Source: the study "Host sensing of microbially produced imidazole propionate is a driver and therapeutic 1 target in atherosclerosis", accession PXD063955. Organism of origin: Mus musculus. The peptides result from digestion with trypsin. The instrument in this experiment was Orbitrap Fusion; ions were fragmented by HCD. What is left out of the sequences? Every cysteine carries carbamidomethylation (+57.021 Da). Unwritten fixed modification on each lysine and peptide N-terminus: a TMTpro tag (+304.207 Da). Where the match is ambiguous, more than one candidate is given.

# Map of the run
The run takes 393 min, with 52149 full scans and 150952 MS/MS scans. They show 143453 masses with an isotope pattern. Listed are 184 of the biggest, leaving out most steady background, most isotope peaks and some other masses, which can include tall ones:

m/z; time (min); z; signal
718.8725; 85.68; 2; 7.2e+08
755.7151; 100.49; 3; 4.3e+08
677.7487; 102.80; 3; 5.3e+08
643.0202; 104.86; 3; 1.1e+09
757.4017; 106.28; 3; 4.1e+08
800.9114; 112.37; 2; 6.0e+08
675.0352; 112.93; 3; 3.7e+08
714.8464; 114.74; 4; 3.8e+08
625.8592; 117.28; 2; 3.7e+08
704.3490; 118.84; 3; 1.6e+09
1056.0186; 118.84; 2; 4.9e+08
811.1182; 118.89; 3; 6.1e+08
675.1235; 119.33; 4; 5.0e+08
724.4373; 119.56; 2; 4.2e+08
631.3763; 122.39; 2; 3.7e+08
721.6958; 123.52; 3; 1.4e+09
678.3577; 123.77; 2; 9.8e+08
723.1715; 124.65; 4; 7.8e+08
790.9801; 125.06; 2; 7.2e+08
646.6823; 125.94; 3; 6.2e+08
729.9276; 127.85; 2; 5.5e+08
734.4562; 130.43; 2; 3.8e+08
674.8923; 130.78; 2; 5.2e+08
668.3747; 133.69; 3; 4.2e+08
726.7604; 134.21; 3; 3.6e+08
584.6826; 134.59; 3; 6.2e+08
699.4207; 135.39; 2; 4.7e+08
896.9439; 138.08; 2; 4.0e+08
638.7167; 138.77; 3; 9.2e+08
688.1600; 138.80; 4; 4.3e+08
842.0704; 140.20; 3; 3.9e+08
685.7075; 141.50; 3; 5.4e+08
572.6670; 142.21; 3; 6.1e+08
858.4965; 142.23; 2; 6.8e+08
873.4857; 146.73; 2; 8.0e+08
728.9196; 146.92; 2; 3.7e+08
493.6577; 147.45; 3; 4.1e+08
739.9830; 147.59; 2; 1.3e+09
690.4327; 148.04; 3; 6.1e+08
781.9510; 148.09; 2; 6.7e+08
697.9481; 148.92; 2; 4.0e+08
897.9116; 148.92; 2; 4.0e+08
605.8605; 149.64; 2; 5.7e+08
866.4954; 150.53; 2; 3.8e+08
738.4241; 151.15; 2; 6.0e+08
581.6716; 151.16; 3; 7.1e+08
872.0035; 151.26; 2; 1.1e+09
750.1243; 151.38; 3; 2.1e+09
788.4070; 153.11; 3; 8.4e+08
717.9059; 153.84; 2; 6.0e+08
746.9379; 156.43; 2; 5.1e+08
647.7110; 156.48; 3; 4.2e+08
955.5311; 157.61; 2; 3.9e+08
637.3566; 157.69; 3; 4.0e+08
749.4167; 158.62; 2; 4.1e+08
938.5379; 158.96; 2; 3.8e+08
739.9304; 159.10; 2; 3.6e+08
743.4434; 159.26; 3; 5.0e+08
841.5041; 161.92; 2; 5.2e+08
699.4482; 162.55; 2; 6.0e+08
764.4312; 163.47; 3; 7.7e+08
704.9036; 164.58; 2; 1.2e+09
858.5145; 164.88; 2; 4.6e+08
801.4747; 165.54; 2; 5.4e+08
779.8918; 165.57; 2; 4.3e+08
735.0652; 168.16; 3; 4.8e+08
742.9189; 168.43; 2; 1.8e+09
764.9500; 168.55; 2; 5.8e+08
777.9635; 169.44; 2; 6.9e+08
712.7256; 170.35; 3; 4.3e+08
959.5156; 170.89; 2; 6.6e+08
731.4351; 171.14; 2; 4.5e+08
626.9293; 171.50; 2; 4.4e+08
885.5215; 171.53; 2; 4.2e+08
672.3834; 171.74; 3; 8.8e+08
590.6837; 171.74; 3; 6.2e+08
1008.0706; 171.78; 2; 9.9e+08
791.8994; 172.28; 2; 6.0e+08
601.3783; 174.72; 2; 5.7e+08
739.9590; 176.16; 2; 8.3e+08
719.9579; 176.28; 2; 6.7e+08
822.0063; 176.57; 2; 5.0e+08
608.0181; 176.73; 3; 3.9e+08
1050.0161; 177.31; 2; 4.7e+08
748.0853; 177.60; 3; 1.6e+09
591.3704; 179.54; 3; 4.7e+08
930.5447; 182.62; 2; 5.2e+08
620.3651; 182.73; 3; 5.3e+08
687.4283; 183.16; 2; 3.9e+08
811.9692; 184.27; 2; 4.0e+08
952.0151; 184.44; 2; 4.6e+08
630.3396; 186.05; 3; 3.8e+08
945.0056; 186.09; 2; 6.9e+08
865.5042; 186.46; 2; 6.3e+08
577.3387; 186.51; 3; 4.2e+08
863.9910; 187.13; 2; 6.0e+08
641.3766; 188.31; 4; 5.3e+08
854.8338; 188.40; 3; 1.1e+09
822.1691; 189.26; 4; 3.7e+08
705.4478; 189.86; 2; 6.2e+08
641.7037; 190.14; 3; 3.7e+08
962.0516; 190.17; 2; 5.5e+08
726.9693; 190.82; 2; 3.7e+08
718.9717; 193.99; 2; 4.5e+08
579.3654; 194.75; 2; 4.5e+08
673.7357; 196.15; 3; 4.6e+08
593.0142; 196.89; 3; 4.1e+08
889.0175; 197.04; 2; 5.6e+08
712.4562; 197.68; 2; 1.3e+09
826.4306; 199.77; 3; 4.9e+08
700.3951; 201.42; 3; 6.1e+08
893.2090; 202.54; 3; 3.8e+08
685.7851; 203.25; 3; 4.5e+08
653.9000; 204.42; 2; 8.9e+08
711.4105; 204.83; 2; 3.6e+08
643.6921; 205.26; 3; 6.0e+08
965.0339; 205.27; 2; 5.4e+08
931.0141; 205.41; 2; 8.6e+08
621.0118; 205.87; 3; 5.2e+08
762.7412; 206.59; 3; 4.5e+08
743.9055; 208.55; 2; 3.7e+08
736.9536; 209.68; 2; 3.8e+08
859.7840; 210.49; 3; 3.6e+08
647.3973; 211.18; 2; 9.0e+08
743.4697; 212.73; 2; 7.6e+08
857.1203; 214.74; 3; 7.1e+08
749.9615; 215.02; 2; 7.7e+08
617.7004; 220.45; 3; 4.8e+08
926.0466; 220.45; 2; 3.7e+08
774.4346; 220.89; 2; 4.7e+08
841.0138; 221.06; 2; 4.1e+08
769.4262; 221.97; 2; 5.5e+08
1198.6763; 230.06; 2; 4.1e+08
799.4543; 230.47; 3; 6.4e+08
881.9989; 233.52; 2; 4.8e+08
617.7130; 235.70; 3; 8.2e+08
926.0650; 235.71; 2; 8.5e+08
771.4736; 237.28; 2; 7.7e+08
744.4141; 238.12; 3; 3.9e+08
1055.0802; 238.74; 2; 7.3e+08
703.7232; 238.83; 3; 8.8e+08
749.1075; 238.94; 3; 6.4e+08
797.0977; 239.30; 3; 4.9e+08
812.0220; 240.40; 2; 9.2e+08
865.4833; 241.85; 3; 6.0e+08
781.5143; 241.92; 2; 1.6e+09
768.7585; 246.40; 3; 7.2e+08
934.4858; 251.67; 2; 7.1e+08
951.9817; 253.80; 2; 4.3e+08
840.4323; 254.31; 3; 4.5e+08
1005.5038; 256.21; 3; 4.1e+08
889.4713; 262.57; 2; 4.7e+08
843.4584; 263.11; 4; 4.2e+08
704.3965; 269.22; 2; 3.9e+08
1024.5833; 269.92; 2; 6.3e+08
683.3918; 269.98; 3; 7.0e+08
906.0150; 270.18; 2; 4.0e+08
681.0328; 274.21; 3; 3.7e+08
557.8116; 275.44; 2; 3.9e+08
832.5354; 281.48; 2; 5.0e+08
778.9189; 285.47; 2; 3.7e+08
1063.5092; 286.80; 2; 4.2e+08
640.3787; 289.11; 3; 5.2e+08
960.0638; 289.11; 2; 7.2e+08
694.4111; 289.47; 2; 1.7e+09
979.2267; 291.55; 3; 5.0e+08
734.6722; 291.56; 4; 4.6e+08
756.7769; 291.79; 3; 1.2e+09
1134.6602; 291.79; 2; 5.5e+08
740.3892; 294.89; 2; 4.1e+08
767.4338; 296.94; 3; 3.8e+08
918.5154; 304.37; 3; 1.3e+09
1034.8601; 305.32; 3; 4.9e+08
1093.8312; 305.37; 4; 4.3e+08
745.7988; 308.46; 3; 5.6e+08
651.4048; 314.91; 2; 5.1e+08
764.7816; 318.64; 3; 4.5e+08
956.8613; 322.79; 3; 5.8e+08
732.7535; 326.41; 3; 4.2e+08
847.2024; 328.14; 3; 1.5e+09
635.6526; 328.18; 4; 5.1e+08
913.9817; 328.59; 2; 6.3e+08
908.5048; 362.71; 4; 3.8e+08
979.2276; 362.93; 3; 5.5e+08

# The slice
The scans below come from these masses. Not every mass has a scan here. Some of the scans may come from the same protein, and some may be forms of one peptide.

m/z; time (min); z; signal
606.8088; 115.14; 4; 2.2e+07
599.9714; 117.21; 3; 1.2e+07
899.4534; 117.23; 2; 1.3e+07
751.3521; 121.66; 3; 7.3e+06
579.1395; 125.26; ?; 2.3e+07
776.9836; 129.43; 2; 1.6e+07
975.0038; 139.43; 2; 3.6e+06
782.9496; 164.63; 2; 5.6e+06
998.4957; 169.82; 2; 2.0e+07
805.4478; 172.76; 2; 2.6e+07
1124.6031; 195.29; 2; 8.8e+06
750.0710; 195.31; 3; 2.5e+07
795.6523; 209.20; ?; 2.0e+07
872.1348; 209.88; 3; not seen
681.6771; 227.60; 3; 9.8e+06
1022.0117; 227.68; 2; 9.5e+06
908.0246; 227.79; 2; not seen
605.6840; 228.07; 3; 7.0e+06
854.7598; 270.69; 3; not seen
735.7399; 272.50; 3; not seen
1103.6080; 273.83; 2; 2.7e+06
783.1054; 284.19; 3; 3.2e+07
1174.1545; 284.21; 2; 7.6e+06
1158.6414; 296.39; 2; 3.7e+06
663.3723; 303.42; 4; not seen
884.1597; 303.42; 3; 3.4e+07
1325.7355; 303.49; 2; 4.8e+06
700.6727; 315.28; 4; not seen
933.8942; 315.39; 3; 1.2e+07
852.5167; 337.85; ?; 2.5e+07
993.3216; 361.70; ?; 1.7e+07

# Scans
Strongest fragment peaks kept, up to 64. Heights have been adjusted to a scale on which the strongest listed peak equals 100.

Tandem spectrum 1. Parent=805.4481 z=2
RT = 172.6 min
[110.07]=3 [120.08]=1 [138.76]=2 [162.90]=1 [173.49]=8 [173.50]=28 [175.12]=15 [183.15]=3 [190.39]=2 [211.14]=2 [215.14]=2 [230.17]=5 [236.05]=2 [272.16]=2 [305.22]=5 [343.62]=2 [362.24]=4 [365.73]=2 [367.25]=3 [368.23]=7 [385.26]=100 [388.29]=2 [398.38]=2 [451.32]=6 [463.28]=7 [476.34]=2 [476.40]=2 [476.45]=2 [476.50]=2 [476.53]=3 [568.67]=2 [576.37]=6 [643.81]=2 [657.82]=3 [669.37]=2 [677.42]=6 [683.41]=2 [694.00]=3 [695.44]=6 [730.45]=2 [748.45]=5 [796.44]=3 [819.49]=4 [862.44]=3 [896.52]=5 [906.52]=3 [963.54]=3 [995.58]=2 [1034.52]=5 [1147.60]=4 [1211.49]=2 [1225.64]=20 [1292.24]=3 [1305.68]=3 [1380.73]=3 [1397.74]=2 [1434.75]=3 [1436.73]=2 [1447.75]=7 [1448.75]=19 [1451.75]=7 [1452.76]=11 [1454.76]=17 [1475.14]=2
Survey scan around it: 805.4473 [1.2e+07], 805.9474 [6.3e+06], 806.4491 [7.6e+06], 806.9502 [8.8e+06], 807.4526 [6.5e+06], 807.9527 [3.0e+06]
Candidate sequences:
1. GTITAASGFDPLR (high)
From: Annexin A11 (Anxa11, P97384)
Ions assigned: 175.12 y1 +R | 385.26 y3 +PL | 862.44 y8 | 1034.52 y10 +TA | 362.24 b1 +G | 463.28 b2 +T | 576.37 b3 +I | 677.42 b4 +T | 748.45 b5 +A | 819.49 b6 +A | 906.52 b7 +S | 963.54 b8 +G | 1225.64 b10 +FD | 367.25 y3-H2O | 368.23 y3-NH3 | 730.45 b5-H2O | 796.44 parent-H2O 2+ | 183.15 internal PL-CO | 211.14 internal PL | 215.14 internal TI | 120.08 F immonium | 305.22 cleaved tag

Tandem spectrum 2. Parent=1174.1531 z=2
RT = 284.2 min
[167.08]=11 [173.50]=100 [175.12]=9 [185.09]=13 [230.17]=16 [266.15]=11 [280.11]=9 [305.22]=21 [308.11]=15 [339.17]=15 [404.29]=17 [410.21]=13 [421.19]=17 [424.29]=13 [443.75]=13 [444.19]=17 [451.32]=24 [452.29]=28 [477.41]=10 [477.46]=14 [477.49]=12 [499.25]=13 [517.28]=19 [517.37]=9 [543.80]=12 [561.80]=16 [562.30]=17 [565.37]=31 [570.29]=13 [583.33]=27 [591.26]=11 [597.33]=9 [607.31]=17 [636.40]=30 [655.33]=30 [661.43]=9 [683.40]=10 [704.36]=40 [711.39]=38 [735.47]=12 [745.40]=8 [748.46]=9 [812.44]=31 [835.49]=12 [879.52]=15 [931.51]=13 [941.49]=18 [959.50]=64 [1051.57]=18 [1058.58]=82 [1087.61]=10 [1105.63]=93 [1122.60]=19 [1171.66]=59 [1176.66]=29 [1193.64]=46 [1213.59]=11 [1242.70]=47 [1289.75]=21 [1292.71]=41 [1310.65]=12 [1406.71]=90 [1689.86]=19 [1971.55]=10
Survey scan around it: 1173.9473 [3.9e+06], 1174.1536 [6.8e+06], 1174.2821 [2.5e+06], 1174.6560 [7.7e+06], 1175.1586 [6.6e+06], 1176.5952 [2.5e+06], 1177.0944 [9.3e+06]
Candidate sequences:
1. FMQTFVLAPEGSVANK (high)
From: Ras GTPase-activating protein-binding protein 1 (G3bp1, P97855)
Ions assigned: 451.32 y1 +K | 565.37 y2 +N | 636.40 y3 +A | 735.47 y4 +V | 879.52 y6 +GS | 1105.63 y8 +PE | 1176.66 y9 +A | 1289.75 y10 +L | 452.29 b1 +F | 583.33 b2 +M | 711.39 b3 +Q | 812.44 b4 +T | 959.50 b5 +F | 1058.58 b6 +V | 1171.66 b7 +L | 1242.70 b8 +A | 1087.61 y8-H2O | 941.49 b5-H2O | 424.29 a1 | 683.40 a3 | 931.51 a5 | 305.22 cleaved tag

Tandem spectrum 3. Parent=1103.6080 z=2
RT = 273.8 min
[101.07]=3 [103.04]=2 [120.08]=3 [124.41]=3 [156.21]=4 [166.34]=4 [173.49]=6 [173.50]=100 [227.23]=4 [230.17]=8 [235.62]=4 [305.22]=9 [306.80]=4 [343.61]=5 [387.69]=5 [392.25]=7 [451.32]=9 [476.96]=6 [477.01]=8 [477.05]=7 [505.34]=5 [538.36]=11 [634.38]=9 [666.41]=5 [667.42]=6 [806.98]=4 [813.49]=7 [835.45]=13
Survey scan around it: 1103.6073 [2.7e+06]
Candidate sequences:
1. SLESNPAFEIFQSK at M+1 (high)
From: Schlafen family member 9 (Slfn9, B1ARD6) (or a close relative)
Ions assigned: 451.32 y1 +K | 538.36 y2 +S | 666.41 y3 +Q | 813.49 y4 +F | 392.25 b1 +S | 505.34 b2 +L | 634.38 b3 +E | 835.45 b5 +SN | 101.07 Q immonium | 120.08 F immonium | 305.22 cleaved tag | 667.42 y3 iso1

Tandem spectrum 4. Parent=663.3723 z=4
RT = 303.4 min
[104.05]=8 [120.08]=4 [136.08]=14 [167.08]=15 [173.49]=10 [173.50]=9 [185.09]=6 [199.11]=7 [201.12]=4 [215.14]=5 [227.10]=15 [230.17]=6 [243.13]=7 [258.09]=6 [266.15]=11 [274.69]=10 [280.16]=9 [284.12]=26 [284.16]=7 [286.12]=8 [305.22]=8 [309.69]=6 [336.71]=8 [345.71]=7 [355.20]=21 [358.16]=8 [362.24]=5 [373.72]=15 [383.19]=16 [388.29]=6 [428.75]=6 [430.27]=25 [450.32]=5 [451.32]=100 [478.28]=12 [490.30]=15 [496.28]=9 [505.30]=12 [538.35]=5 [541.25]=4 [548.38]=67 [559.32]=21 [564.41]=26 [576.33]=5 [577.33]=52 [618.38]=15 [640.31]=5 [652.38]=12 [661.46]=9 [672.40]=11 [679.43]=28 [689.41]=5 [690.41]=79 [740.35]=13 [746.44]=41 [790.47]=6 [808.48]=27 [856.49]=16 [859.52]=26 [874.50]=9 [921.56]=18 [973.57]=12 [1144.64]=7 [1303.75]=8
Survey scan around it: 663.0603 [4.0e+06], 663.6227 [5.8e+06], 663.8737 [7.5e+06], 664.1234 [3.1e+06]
Candidate sequences:
1. GQSLPSVMGSVPEGVLEDIK (high)
From: Actin-related protein 10 (Actr10, Q9QZB7)
Ions assigned: 451.32 y1 +K | 564.41 y2 +I | 679.43 y3 +D | 808.48 y4 +E | 921.56 y5 +L | 1303.75 y9 | 652.38 y9 2+ | 362.24 b1 +G | 490.30 b2 +Q | 577.33 b3 +S | 690.41 b4 +L | 874.50 b6 +PS | 973.57 b7 +V | 790.47 y4-H2O | 559.32 b3-H2O | 672.40 b4-H2O | 856.49 b6-H2O | 167.08 internal PS-H2O | 185.09 internal PS | 199.11 internal PE-CO | 201.12 internal SL | 215.14 internal LE-CO | 227.10 internal PE | 243.13 internal LE | 266.15 internal PSV-H2O | 284.12 internal PEG | 284.16 internal PSV | 358.16 internal LED | 383.19 internal VPEG | 104.05 M immonium | 305.22 cleaved tag
Another precursor seems to contribute: EALQLMATYLPK [z=3] - 505.30 b2 | 548.38 y2 | 618.38 b3 | 661.46 y3 | 746.44 b4 | 859.52 b5

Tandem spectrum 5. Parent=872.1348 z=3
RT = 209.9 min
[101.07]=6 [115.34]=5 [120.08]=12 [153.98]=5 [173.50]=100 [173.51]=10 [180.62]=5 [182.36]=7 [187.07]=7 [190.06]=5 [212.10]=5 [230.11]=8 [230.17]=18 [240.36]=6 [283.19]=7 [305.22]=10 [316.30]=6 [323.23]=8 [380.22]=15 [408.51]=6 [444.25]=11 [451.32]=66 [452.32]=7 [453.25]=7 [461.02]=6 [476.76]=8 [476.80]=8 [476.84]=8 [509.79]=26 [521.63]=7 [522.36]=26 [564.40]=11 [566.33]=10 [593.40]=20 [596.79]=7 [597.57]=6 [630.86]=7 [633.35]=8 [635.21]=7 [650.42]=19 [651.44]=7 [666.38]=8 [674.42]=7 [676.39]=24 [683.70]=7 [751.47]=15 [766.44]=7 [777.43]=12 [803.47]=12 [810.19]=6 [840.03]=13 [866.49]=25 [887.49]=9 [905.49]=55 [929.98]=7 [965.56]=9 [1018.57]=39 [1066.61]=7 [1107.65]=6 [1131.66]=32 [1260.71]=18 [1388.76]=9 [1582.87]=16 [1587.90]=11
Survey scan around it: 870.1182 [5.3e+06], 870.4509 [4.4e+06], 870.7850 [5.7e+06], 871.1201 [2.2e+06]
Candidate sequences:
1. ELETQLLEQCTVDTGAAK (high)
From: Actin-related protein 10 (Actr10, Q9QZB7)
Ions assigned: 451.32 y1 +K | 522.36 y2 +A | 593.40 y3 +A | 650.42 y4 +G | 751.47 y5 +T | 866.49 y6 +D | 965.56 y7 +V | 1066.61 y8 +T | 676.39 b3 +ELE | 777.43 b4 +T | 905.49 b5 +Q | 1018.57 b6 +L | 1131.66 b7 +L | 1260.71 b8 +E | 1388.76 b9 +Q | 887.49 b5-H2O | 212.10 internal TQ-H2O | 230.11 internal TQ | 101.07 Q immonium | 305.22 cleaved tag

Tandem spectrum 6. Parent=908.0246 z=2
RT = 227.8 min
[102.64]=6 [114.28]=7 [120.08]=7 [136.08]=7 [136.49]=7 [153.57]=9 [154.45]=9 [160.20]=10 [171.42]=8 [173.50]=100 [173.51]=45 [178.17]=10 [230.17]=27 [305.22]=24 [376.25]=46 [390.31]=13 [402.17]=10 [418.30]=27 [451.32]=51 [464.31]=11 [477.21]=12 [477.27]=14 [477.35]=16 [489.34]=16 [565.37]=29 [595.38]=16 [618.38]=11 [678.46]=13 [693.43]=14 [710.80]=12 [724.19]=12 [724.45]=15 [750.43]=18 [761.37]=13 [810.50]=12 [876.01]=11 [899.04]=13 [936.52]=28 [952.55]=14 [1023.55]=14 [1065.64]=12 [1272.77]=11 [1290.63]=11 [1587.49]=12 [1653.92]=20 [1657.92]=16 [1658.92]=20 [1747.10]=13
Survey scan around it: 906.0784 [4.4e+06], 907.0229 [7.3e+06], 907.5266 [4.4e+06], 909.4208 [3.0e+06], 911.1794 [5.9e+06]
Candidate sequences:
1. LFQVSPDCLK (high)
From: Schlafen family member 9 (Slfn9, B1ARD6) (or a close relative)
Ions assigned: 451.32 y1 +K | 724.45 y3 +CL | 936.52 y5 +PD | 1023.55 y6 +S | 418.30 b1 +L | 565.37 b2 +F | 693.43 b3 +Q | 390.31 a1 | 899.04 parent-H2O 2+ | 120.08 F immonium | 305.22 cleaved tag

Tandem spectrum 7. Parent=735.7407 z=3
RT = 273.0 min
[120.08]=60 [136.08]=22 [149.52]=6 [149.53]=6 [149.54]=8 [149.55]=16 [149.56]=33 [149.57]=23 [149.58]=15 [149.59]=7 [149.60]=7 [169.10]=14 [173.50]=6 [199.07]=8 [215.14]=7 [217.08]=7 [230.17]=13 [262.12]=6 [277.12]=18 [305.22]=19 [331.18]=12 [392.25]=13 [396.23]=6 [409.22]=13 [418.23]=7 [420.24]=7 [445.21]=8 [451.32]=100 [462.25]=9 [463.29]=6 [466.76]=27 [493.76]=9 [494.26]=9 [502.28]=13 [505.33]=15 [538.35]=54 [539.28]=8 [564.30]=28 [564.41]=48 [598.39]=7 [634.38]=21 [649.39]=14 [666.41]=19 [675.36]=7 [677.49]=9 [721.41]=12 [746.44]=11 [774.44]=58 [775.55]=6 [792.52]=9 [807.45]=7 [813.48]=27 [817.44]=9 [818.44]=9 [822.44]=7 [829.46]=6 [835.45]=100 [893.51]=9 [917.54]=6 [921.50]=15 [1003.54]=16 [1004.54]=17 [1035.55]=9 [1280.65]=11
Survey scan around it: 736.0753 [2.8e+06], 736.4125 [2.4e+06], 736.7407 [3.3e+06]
Candidate sequences:
1. SLESNPAFEIFQSK (high)
From: Schlafen family member 9 (Slfn9, B1ARD6) (or a close relative)
Ions assigned: 451.32 y1 +K | 538.35 y2 +S | 666.41 y3 +Q | 813.48 y4 +F | 392.25 b1 +S | 505.33 b2 +L | 634.38 b3 +E | 721.41 b4 +S | 835.45 b5 +N | 1003.54 b7 +PA | 649.39 y3-NH3 | 817.44 b5-H2O | 807.45 a5 | 169.10 internal PA | 199.07 internal ES-H2O | 217.08 internal ES | 277.12 internal FE | 445.21 internal PAFE | 120.08 F immonium | 305.22 cleaved tag | 818.44 b5-H2O iso1 | 1004.54 b7 iso1

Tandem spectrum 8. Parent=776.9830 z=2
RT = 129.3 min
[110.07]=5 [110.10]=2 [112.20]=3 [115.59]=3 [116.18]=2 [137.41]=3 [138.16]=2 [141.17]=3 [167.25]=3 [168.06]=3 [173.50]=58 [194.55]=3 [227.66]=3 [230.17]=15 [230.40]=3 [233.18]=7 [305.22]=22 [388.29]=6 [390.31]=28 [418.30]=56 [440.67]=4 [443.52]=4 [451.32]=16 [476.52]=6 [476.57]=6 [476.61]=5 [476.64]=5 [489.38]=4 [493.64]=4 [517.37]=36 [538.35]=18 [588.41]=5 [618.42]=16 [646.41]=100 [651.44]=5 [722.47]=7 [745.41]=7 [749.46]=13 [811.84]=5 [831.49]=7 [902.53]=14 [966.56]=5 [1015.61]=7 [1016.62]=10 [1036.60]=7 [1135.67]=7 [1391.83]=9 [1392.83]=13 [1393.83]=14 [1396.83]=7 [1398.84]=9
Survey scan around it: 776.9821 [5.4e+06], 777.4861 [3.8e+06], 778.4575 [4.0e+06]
Candidate sequences:
1. IVANEAISK (high)
From: Schlafen family member 9 (Slfn9, B1ARD6)
Ions assigned: 451.32 y1 +K | 538.35 y2 +S | 651.44 y3 +I | 722.47 y4 +A | 1036.60 y7 +ANE | 1135.67 y8 +V | 418.30 b1 +I | 517.37 b2 +V | 588.41 b3 +A | 831.49 b5 +NE | 902.53 b6 +A | 1015.61 b7 +I | 390.31 a1 | 489.38 a2 | 305.22 cleaved tag

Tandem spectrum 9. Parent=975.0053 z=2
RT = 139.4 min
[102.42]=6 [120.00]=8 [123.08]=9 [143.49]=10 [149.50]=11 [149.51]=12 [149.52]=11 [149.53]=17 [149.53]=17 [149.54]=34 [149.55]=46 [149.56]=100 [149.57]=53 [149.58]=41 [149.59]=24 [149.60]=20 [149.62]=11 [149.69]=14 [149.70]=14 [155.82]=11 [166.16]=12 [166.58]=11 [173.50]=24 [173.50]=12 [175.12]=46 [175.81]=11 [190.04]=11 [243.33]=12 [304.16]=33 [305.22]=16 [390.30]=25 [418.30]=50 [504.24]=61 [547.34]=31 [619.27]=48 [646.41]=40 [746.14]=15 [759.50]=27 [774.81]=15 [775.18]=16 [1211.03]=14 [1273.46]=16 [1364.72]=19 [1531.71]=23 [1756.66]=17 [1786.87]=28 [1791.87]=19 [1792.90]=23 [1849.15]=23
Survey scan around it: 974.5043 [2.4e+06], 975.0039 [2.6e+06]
Candidate sequences: not identified

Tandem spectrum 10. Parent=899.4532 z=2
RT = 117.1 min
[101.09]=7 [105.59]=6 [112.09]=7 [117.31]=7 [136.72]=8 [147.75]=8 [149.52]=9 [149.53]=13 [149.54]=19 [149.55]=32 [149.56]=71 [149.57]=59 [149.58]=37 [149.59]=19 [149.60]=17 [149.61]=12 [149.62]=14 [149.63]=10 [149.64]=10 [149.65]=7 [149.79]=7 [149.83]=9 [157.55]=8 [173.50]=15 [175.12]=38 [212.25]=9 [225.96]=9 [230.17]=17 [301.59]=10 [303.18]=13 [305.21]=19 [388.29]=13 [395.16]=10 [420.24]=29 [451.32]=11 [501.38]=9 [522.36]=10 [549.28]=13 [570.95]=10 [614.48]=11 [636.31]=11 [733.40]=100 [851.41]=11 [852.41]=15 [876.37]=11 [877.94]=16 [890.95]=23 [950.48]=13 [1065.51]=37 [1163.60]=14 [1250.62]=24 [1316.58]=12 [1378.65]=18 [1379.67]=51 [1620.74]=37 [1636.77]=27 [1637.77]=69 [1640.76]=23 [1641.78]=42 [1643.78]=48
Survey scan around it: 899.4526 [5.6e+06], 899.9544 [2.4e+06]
Candidate sequences:
1. DESTNVDMSLVQR (high)
From: Annexin A11 (Anxa11, P97384)
Ions assigned: 175.12 y1 +R | 303.18 y2 +Q | 733.40 y6 | 1378.65 y12 | 420.24 b1 +D | 549.28 b2 +E | 636.31 b3 +S | 851.41 b5 +TN | 950.48 b6 +V | 1065.51 b7 +D | 890.95 parent-NH3 2+ | 112.09 R-NH3 immonium | 305.21 cleaved tag

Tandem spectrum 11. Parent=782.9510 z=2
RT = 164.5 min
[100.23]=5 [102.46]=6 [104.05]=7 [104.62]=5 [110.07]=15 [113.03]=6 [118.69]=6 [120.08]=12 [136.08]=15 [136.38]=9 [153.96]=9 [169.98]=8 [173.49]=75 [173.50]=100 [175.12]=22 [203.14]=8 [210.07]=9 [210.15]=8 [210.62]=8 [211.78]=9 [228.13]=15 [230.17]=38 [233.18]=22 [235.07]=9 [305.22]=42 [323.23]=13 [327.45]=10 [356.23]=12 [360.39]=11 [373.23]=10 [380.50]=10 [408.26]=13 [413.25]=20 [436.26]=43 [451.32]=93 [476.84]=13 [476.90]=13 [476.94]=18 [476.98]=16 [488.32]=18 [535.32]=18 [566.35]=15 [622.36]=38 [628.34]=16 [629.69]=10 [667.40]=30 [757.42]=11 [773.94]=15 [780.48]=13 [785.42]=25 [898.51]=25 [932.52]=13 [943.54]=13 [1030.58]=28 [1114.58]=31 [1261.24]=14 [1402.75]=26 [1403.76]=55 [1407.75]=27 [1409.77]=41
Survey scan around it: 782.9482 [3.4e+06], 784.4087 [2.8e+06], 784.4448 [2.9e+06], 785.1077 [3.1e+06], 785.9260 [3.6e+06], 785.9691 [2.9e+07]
Candidate sequences:
1. MVSYITDK (high)
From: Schlafen family member 9 (Slfn9, B1ARD6)
Ions assigned: 451.32 y1 +K | 566.35 y2 +D | 667.40 y3 +T | 780.48 y4 +I | 943.54 y5 +Y | 1030.58 y6 +S | 436.26 b1 +M | 535.32 b2 +V | 622.36 b3 +S | 785.42 b4 +Y | 898.51 b5 +I | 1114.58 b7 +TD | 408.26 a1 | 773.94 parent-H2O 2+ | 104.05 M immonium | 136.08 Y immonium | 305.22 cleaved tag

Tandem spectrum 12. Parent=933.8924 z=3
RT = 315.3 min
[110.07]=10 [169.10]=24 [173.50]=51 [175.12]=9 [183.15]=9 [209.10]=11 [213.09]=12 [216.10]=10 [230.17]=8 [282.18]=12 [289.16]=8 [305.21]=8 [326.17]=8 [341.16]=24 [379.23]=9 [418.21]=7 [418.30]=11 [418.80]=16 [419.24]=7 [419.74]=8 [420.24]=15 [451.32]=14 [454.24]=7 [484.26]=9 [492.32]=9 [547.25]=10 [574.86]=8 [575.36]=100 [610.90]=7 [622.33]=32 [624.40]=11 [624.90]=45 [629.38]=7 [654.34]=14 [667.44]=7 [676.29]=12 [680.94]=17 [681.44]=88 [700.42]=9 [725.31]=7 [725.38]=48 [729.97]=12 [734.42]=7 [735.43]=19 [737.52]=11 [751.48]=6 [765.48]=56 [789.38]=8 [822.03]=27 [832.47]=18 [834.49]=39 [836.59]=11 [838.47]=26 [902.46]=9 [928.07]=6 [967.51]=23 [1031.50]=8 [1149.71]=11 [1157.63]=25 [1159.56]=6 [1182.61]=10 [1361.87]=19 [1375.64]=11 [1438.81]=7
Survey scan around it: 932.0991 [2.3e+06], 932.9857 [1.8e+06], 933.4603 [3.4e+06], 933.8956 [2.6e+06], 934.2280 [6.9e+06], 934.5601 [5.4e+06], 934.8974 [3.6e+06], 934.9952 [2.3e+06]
Candidate sequences:
1. KVPTDVLPALPDIPLPAIHAN (high)
From: Elongin-A (Eloa, Q8CB77)
Ions assigned: 341.16 y3 +HAN | 622.33 y6 +PAI | 735.43 y7 +L | 832.47 y8 +P | 1157.63 y11 +PDI | 1438.81 y14 +PAL | 737.52 b1 +K | 836.59 b2 +V | 418.80 b2 2+ | 1149.71 b5 +PTD | 575.36 b5 2+ | 624.90 b6 2+ +V | 1361.87 b7 +L | 681.44 b7 2+ | 729.97 b8 2+ +P | 765.48 b9 2+ +A | 822.03 b10 2+ +L | 928.07 b12 2+ +PD | 169.10 internal PA | 209.10 internal HA | 213.09 internal PD | 282.18 internal LPA | 326.17 internal LPD | 379.23 internal PALP | 419.24 internal PAIH | 492.32 internal PLPAI | 629.38 internal PLPAIH | 110.07 H immonium | 305.21 cleaved tag

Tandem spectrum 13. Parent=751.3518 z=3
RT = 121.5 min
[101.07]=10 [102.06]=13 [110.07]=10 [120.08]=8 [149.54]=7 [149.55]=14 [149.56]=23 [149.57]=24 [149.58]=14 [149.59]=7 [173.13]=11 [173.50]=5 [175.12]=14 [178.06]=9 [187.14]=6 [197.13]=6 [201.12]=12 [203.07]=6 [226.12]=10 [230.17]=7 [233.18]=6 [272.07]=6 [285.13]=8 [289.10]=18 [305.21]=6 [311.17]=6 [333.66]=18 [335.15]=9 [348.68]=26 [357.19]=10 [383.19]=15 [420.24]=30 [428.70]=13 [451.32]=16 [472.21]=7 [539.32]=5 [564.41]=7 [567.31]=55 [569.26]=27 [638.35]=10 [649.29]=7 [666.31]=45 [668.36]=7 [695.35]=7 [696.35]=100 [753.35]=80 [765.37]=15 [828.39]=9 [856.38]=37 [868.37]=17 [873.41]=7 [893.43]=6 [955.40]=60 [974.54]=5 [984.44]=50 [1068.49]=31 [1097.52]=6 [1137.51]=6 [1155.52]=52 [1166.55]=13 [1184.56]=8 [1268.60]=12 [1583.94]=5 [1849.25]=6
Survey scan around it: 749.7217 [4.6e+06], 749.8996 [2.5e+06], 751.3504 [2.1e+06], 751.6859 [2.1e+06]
Candidate sequences:
1. DFECQLSLSDSPPHCR (high)
From: Schlafen family member 9 (Slfn9, B1ARD6)
Ions assigned: 175.12 y1 +R | 335.15 y2 +C | 472.21 y3 +H | 569.26 y4 +P | 285.13 y4 2+ | 666.31 y5 +P | 333.66 y5 2+ | 753.35 y6 +S | 868.37 y7 +D | 955.40 y8 +S | 1068.49 y9 +L | 1155.52 y10 +S | 1268.60 y11 +L | 420.24 b1 +D | 567.31 b2 +F | 696.35 b3 +E | 856.38 b4 +C | 984.44 b5 +Q | 1097.52 b6 +L | 1184.56 b7 +S | 649.29 y5-NH3 | 1137.51 y10-H2O | 1166.55 b7-H2O | 539.32 a2 | 668.36 a3 | 828.39 a4 | 173.13 internal LS-CO | 201.12 internal LS | 203.07 internal SD | 289.10 internal CQ | 101.07 Q immonium | 102.06 E immonium | 110.07 H immonium | 120.08 F immonium | 305.21 cleaved tag

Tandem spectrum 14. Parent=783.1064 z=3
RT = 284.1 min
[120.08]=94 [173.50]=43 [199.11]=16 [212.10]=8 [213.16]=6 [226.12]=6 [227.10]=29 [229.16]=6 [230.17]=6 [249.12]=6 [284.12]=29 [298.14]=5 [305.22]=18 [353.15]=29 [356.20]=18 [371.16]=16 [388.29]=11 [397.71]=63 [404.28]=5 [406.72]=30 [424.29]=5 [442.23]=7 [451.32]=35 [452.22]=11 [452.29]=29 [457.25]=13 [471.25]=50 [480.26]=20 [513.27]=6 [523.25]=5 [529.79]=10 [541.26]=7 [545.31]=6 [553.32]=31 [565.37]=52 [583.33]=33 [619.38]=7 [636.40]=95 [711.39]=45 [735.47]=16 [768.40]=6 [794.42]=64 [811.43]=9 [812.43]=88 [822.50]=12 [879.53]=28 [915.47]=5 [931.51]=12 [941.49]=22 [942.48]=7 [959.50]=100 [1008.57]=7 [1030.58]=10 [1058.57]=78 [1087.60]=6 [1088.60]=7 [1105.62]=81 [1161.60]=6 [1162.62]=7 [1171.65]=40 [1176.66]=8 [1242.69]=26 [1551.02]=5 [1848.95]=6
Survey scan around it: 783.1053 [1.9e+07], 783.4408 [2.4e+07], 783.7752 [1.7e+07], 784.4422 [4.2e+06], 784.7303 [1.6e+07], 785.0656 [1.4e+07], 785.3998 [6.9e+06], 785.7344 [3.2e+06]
Same neutral mass as scan 2, at another charge and at about the same time. Shared peaks include that scan's b8, y1, y2, y3, y4, y6, y8 and y9.
Candidate sequences:
1. FMQTFVLAPEGSVANK (high)
From: Ras GTPase-activating protein-binding protein 1 (G3bp1, P97855)
Ions assigned: 451.32 y1 +K | 565.37 y2 +N | 636.40 y3 +A | 735.47 y4 +V | 822.50 y5 +S | 879.53 y6 +G | 1008.57 y7 +E | 1105.62 y8 +P | 553.32 y8 2+ | 1176.66 y9 +A | 452.29 b1 +F | 583.33 b2 +M | 711.39 b3 +Q | 812.43 b4 +T | 959.50 b5 +F | 1058.57 b6 +V | 1171.65 b7 +L | 1242.69 b8 +A | 619.38 y3-NH3 | 1087.60 y8-H2O | 1088.60 y8-NH3 | 794.42 b4-H2O | 941.49 b5-H2O | 942.48 b5-NH3 | 424.29 a1 | 931.51 a5 | 1030.58 a6 | 199.11 internal PE-CO | 213.16 internal VL | 227.10 internal PE | 249.12 internal TF | 284.12 internal PEG | 298.14 internal APE | 371.16 internal PEGS | 541.26 internal PEGSVA | 120.08 F immonium | 305.22 cleaved tag

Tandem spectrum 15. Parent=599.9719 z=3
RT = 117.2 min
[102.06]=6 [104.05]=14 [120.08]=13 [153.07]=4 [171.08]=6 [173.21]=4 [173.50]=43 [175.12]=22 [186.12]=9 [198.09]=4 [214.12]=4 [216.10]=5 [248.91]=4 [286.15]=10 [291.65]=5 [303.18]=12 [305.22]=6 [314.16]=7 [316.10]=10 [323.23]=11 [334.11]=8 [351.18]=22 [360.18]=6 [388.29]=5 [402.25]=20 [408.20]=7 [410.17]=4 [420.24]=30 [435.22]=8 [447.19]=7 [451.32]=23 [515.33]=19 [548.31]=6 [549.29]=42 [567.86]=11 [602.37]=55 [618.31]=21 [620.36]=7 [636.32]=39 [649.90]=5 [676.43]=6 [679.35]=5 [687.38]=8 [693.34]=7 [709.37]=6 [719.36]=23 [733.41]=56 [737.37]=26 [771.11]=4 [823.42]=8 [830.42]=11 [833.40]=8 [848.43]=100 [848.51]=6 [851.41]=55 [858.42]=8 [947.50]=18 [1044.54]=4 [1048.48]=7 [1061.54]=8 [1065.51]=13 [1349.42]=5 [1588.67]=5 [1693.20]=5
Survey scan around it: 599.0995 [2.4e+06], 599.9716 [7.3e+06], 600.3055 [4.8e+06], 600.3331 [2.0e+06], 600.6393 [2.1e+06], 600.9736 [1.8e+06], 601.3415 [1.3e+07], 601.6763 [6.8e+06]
The same neutral mass as scan 10, at another charge and at about the same time. Recurring here: scan 10's b1, b2, b3, b5, b7, y1, y2 and y6.
Candidate sequences:
1. DESTNVDMSLVQR (high)
From: Annexin A11 (Anxa11, P97384)
Ions assigned: 175.12 y1 +R | 303.18 y2 +Q | 402.25 y3 +V | 515.33 y4 +L | 602.37 y5 +S | 733.41 y6 +M | 848.43 y7 +D | 947.50 y8 +V | 1061.54 y9 +N | 420.24 b1 +D | 549.29 b2 +E | 636.32 b3 +S | 737.37 b4 +T | 851.41 b5 +N | 1065.51 b7 +VD | 286.15 y2-NH3 | 830.42 y7-H2O | 618.31 b3-H2O | 719.36 b4-H2O | 833.40 b5-H2O | 1048.48 b7-NH3 | 709.37 a4 | 823.42 a5 | 186.12 internal NV-CO | 198.09 internal TN-H2O | 214.12 internal NV | 216.10 internal TN | 316.10 internal DMS-H2O | 334.11 internal DMS | 447.19 internal DMSL | 102.06 E immonium | 104.05 M immonium | 305.22 cleaved tag

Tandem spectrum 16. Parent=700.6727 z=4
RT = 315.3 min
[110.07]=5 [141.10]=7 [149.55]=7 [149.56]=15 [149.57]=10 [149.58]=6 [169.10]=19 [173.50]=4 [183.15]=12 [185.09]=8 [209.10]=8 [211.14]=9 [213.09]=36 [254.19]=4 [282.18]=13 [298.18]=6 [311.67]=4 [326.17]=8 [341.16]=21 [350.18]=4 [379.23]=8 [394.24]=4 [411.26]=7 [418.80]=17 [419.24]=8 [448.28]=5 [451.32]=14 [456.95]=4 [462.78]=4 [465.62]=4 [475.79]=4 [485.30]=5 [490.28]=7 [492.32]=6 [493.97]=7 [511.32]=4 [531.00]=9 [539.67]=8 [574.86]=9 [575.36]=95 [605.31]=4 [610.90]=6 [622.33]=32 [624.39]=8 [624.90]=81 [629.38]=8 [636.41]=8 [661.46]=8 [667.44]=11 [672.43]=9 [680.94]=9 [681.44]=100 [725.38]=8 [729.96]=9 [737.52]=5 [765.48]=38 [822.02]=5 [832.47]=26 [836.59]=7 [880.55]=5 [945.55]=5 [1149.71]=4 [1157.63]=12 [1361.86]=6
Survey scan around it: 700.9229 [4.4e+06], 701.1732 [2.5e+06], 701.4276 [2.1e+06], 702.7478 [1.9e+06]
The same neutral mass as scan 12, in a different charge state and at about the same time. The peaks in common include scan 12's b7 2+, b8 2+, b9 2+, b10 2+, y3, y6, y8 and y11.
Candidate sequences:
1. KVPTDVLPALPDIPLPAIHAN (high)
From: Elongin-A (Eloa, Q8CB77)
Ions assigned: 341.16 y3 +HAN | 622.33 y6 +PAI | 311.67 y6 2+ | 832.47 y8 +PL | 945.55 y9 +I | 1157.63 y11 +PD | 737.52 b1 +K | 836.59 b2 +V | 418.80 b2 2+ | 1149.71 b5 +PTD | 575.36 b5 2+ | 624.90 b6 2+ +V | 1361.86 b7 +L | 681.44 b7 2+ | 729.96 b8 2+ +P | 765.48 b9 2+ +A | 822.02 b10 2+ +L | 605.31 y6-NH3 | 672.43 b7-H2O 2+ | 141.10 internal PA-CO | 169.10 internal PA | 183.15 internal LP-CO | 185.09 internal PD-CO | 209.10 internal HA | 211.14 internal LP | 213.09 internal PD | 282.18 internal LPA | 298.18 internal VPT | 326.17 internal LPD | 379.23 internal PALP | 419.24 internal PAIH | 490.28 internal PAIHA | 492.32 internal PLPAI | 629.38 internal PLPAIH | 110.07 H immonium

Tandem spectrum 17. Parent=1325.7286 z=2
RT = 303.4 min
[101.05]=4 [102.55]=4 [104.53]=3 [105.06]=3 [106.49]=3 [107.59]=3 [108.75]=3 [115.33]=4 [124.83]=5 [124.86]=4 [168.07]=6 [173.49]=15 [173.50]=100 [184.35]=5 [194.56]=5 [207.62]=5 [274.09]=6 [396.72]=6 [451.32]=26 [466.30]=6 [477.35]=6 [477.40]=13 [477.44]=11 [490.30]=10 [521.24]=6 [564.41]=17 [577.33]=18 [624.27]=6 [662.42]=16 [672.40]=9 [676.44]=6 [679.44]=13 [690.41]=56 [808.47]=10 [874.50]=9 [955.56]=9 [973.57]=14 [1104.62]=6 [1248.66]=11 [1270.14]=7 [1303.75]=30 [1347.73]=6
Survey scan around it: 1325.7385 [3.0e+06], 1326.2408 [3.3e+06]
The same neutral mass as scan 4, in a different charge state and at about the same time. The peaks in common include that scan's b4, b6, b7, y1, y2, y3, y4 and y9.
Candidate sequences:
1. GQSLPSVMGSVPEGVLEDIK (fairly high)
From: Actin-related protein 10 (Actr10, Q9QZB7)
Ions assigned: 451.32 y1 +K | 564.41 y2 +I | 679.44 y3 +D | 808.47 y4 +E | 1303.75 y9 | 490.30 b2 +GQ | 577.33 b3 +S | 690.41 b4 +L | 874.50 b6 +PS | 973.57 b7 +V | 1104.62 b8 +M | 1248.66 b10 +GS | 1347.73 b11 +V | 672.40 b4-H2O | 955.56 b7-H2O | 662.42 a4

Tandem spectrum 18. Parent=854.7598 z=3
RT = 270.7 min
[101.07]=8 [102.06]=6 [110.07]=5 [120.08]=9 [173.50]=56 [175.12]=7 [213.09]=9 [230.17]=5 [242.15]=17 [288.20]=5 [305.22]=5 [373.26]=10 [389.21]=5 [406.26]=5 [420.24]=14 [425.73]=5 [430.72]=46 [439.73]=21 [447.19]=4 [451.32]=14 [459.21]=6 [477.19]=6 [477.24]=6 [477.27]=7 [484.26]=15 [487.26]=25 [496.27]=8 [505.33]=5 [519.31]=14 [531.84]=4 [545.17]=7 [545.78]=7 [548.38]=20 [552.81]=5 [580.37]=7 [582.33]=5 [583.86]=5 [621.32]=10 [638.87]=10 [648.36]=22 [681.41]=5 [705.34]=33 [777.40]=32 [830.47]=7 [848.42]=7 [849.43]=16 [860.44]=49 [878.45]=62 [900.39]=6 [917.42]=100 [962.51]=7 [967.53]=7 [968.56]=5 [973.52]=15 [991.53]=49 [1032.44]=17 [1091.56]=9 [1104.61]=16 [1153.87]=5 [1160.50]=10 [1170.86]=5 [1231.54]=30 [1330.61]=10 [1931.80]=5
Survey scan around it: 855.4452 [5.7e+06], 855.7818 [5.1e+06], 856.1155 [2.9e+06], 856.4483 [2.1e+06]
Candidate sequences:
1. DVEETLLQVAQDPDCGDVVR (high)
From: Phosphatidate cytidylyltransferase, mitochondrial (Tamm41, Q3TUH1)
Ions assigned: 175.12 y1 +R | 373.26 y3 +VV | 705.34 y6 +CGD | 917.42 y8 +PD | 459.21 y8 2+ | 1032.44 y9 +D | 1160.50 y10 +Q | 1231.54 y11 +A | 1330.61 y12 +V | 420.24 b1 +D | 519.31 b2 +V | 648.36 b3 +E | 777.40 b4 +E | 878.45 b5 +T | 991.53 b6 +L | 1104.61 b7 +L | 900.39 y8-NH3 | 860.44 b5-H2O | 973.52 b6-H2O | 213.09 internal DP | 242.15 internal LQ | 545.17 internal PDCGD | 101.07 Q immonium | 102.06 E immonium | 305.22 cleaved tag
Another precursor seems to contribute: SNDIDLEGFDSVISSTEK [z=3] - 451.32 y1 | 580.37 y2 | 621.32 b3 | 681.41 y3 | 849.43 b5 | 962.51 b6 | 968.56 y6 | 1091.56 b7

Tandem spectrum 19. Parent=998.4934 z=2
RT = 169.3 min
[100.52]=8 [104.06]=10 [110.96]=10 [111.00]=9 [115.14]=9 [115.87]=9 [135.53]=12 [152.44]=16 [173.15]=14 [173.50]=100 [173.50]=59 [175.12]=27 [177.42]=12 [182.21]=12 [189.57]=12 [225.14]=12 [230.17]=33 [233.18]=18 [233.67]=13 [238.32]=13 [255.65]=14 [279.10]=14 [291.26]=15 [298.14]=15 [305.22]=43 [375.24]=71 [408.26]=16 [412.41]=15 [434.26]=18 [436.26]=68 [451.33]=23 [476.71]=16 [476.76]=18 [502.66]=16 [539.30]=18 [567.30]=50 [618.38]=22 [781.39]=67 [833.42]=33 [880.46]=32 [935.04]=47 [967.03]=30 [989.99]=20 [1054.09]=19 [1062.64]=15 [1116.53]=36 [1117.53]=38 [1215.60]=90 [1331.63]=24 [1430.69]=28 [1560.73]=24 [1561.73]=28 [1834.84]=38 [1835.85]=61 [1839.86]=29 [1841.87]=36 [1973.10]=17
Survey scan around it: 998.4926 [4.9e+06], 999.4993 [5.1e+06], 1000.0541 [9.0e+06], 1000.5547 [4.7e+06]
Candidate sequences:
1. MMVDVGPEAASNDLSR (fairly high)
From: Schlafen family member 9 (Slfn9, B1ARD6)
Ions assigned: 175.12 y1 +R | 375.24 y3 +LS | 833.42 y8 | 1116.53 y11 +GPE | 1215.60 y12 +V | 1560.73 y15 +MVD | 436.26 b1 +M | 567.30 b2 +M | 781.39 b4 +VD | 880.46 b5 +V | 408.26 a1 | 539.30 a2 | 989.99 parent-NH3 2+ | 298.14 internal PEA | 305.22 cleaved tag | 1117.53 y11 iso1 | 1561.73 y15 iso1

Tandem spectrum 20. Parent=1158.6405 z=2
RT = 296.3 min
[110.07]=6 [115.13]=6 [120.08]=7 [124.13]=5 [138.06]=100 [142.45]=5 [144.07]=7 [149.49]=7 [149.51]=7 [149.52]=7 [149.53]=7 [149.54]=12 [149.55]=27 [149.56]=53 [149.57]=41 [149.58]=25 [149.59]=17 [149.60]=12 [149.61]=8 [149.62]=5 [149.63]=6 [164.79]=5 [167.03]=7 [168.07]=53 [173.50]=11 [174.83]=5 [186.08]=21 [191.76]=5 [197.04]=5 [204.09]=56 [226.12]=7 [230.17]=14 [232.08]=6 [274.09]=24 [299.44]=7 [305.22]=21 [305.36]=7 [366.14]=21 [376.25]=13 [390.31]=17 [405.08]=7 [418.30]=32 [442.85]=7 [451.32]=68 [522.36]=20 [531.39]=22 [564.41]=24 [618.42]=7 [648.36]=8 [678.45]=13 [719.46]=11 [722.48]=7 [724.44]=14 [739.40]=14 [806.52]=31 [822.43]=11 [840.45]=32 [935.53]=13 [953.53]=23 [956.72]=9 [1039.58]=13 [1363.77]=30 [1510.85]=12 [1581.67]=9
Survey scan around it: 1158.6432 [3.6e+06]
Candidate sequences:
1. ASFETLPNISDLCLK (high)
From: Mitochondrial fission regulator 1-like (Mtfr1l, Q9CWE0)
Ions assigned: 451.32 y1 +K | 564.41 y2 +L | 724.44 y3 +C | 1039.58 y6 +SDL | 1363.77 y9 +PNI | 376.25 b1 +A | 739.40 b4 +SFE | 840.45 b5 +T | 953.53 b6 +L | 822.43 b5-H2O | 935.53 b6-H2O | 120.08 F immonium | 305.22 cleaved tag
Another precursor seems to contribute: ILFQPQTAVYESLAK [z=2] - 522.36 y2 | 531.39 b2 | 678.45 b3 | 722.48 y4 | 806.52 b4 | 1510.85 y11

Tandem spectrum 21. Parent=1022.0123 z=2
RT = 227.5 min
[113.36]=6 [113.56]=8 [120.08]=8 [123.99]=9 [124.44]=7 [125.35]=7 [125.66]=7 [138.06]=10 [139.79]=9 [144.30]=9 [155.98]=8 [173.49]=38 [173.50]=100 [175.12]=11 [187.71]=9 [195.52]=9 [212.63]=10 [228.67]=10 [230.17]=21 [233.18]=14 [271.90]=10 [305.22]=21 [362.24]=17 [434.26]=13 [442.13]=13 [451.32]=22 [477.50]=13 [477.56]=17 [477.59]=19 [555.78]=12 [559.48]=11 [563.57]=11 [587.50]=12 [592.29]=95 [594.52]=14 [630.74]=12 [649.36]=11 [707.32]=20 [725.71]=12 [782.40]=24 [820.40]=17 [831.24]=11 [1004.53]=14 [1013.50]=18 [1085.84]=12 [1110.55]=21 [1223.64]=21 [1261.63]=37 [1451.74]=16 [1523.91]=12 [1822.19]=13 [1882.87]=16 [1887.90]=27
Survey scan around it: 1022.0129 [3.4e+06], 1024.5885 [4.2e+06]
Candidate sequences:
1. GFGTDEQAIIDCLGSR (high)
From: Annexin A11 (Anxa11, P97384)
Ions assigned: 175.12 y1 +R | 592.29 y5 | 707.32 y6 +D | 820.40 y7 +I | 1004.53 y9 +AI | 1261.63 y11 +EQ | 362.24 b1 +G | 782.40 b5 | 1110.55 b8 +EQA | 1223.64 b9 +I | 1451.74 b11 +ID | 649.36 b4-H2O | 1013.50 parent-NH3 2+ | 120.08 F immonium | 305.22 cleaved tag

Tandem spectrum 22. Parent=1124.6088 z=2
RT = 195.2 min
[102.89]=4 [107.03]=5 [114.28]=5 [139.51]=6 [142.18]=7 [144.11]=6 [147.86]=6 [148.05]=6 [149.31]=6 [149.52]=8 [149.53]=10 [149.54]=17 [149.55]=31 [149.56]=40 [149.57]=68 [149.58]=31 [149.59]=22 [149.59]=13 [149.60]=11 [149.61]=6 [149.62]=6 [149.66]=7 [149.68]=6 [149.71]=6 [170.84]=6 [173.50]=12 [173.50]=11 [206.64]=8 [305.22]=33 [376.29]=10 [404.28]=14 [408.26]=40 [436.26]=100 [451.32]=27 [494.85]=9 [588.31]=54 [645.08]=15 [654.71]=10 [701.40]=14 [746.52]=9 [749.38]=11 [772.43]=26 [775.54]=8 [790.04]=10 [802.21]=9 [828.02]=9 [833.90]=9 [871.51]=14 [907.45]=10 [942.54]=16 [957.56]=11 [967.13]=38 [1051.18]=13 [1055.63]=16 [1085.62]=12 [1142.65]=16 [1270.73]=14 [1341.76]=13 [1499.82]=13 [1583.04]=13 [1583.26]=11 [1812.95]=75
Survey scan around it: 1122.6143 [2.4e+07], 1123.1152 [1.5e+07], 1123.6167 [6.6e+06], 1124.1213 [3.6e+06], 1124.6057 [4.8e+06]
Candidate sequences:
1. MPSESAAQSLAVALPSQTR (fairly high)
From: Pleiotropic regulator 1 (Plrg1, Q922V4)
Ions assigned: 588.31 y5 | 701.40 y6 +L | 772.43 y7 +A | 871.51 y8 +V | 942.54 y9 +A | 1055.63 y10 +L | 1142.65 y11 +S | 1270.73 y12 +Q | 1341.76 y13 +A | 1499.82 y15 +SA | 1812.95 y18 +PSE | 436.26 b1 +M | 749.38 b4 +PSE | 907.45 b6 +SA | 408.26 a1 | 305.22 cleaved tag

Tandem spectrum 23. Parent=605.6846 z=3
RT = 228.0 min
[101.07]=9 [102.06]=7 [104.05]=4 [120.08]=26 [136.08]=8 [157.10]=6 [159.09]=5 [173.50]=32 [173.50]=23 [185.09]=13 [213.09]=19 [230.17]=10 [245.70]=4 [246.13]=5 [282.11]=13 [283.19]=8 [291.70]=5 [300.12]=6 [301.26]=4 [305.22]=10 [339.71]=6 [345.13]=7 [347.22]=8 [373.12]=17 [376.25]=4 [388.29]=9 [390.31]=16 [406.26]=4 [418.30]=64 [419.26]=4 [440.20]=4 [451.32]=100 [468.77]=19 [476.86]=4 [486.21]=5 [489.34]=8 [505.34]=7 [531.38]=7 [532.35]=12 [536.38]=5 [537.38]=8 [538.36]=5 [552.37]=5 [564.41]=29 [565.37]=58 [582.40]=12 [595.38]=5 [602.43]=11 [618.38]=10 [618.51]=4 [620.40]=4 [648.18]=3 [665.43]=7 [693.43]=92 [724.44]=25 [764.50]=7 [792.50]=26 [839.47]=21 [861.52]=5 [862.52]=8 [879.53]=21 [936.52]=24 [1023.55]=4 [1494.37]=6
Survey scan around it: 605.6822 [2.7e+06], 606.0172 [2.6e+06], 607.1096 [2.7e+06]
Same neutral mass as scan 6, at another charge and at about the same time. Shared peaks include that scan's b1, b2, b3, y1, y3, y5 and y6.
Candidate sequences:
1. LFQVSPDCLK (high)
From: Schlafen family member 9 (Slfn9, B1ARD6) (or a close relative)
Ions assigned: 451.32 y1 +K | 564.41 y2 +L | 724.44 y3 +C | 839.47 y4 +D | 936.52 y5 +P | 468.77 y5 2+ | 1023.55 y6 +S | 418.30 b1 +L | 565.37 b2 +F | 693.43 b3 +Q | 792.50 b4 +V | 879.53 b5 +S | 861.52 b5-H2O | 390.31 a1 | 537.38 a2 | 665.43 a3 | 764.50 a4 | 157.10 internal SP-CO | 185.09 internal SP | 213.09 internal PD | 282.11 internal SPD-H2O | 300.12 internal SPD | 373.12 internal PDC | 486.21 internal PDCL | 101.07 Q immonium | 120.08 F immonium | 305.22 cleaved tag

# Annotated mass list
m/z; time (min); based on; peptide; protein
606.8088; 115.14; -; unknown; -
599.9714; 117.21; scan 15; DESTNVDMSLVQR; Anxa11
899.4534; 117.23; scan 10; DESTNVDMSLVQR; Anxa11
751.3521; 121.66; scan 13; DFECQLSLSDSPPHCR; Slfn9
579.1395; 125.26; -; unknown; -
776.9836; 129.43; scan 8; IVANEAISK; Slfn9
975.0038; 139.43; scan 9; unknown; -
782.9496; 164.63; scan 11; MVSYITDK; Slfn9
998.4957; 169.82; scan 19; MMVDVGPEAASNDLSR; Slfn9
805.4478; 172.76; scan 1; GTITAASGFDPLR; Anxa11
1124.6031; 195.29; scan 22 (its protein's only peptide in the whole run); MPSESAAQSLAVALPSQTR; Plrg1 (rests on one peptide)
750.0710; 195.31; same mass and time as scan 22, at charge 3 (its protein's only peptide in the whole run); MPSESAAQSLAVALPSQTR; Plrg1 (rests on one peptide)
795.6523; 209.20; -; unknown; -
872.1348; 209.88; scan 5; ELETQLLEQCTVDTGAAK; Actr10
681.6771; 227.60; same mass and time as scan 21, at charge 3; GFGTDEQAIIDCLGSR; Anxa11
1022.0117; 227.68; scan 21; GFGTDEQAIIDCLGSR; Anxa11
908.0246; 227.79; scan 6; LFQVSPDCLK; Slfn9 (or a close relative)
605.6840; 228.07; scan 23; LFQVSPDCLK; Slfn9 (or a close relative)
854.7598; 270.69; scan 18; DVEETLLQVAQDPDCGDVVR; Tamm41
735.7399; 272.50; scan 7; SLESNPAFEIFQSK; Slfn9 (or a close relative)
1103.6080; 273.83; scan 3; SLESNPAFEIFQSK at M+1; Slfn9 (or a close relative)
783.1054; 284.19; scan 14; FMQTFVLAPEGSVANK; G3bp1
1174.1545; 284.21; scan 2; FMQTFVLAPEGSVANK; G3bp1
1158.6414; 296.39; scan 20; ASFETLPNISDLCLK; Mtfr1l
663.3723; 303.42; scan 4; GQSLPSVMGSVPEGVLEDIK; Actr10
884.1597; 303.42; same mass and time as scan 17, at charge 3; GQSLPSVMGSVPEGVLEDIK; Actr10
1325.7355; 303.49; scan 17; GQSLPSVMGSVPEGVLEDIK; Actr10
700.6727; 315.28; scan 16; KVPTDVLPALPDIPLPAIHAN; Eloa
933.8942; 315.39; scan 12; KVPTDVLPALPDIPLPAIHAN; Eloa
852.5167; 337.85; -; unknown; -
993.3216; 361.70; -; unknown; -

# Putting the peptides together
- Scans 1, 10, 15 and 21: 3 peptides of Annexin A11 (Anxa11, P97384). These scans cover residues 190-202, 213-228 and 345-357 of its 503 residues.
- Scans 3, 6, 7, 8, 11, 13, 19 and 23: 6 peptides of Schlafen family member 9 (Slfn9, B1ARD6). These scans cover residues 180-193, 267-275, 348-379, 397-406 and 789-796 of its 910 residues. 2 of the peptides could also come from a close relative.
- Scans 4, 5 and 17: 2 peptides of Actin-related protein 10 (Actr10, Q9QZB7). These scans cover residues 174-211 of its 417 residues.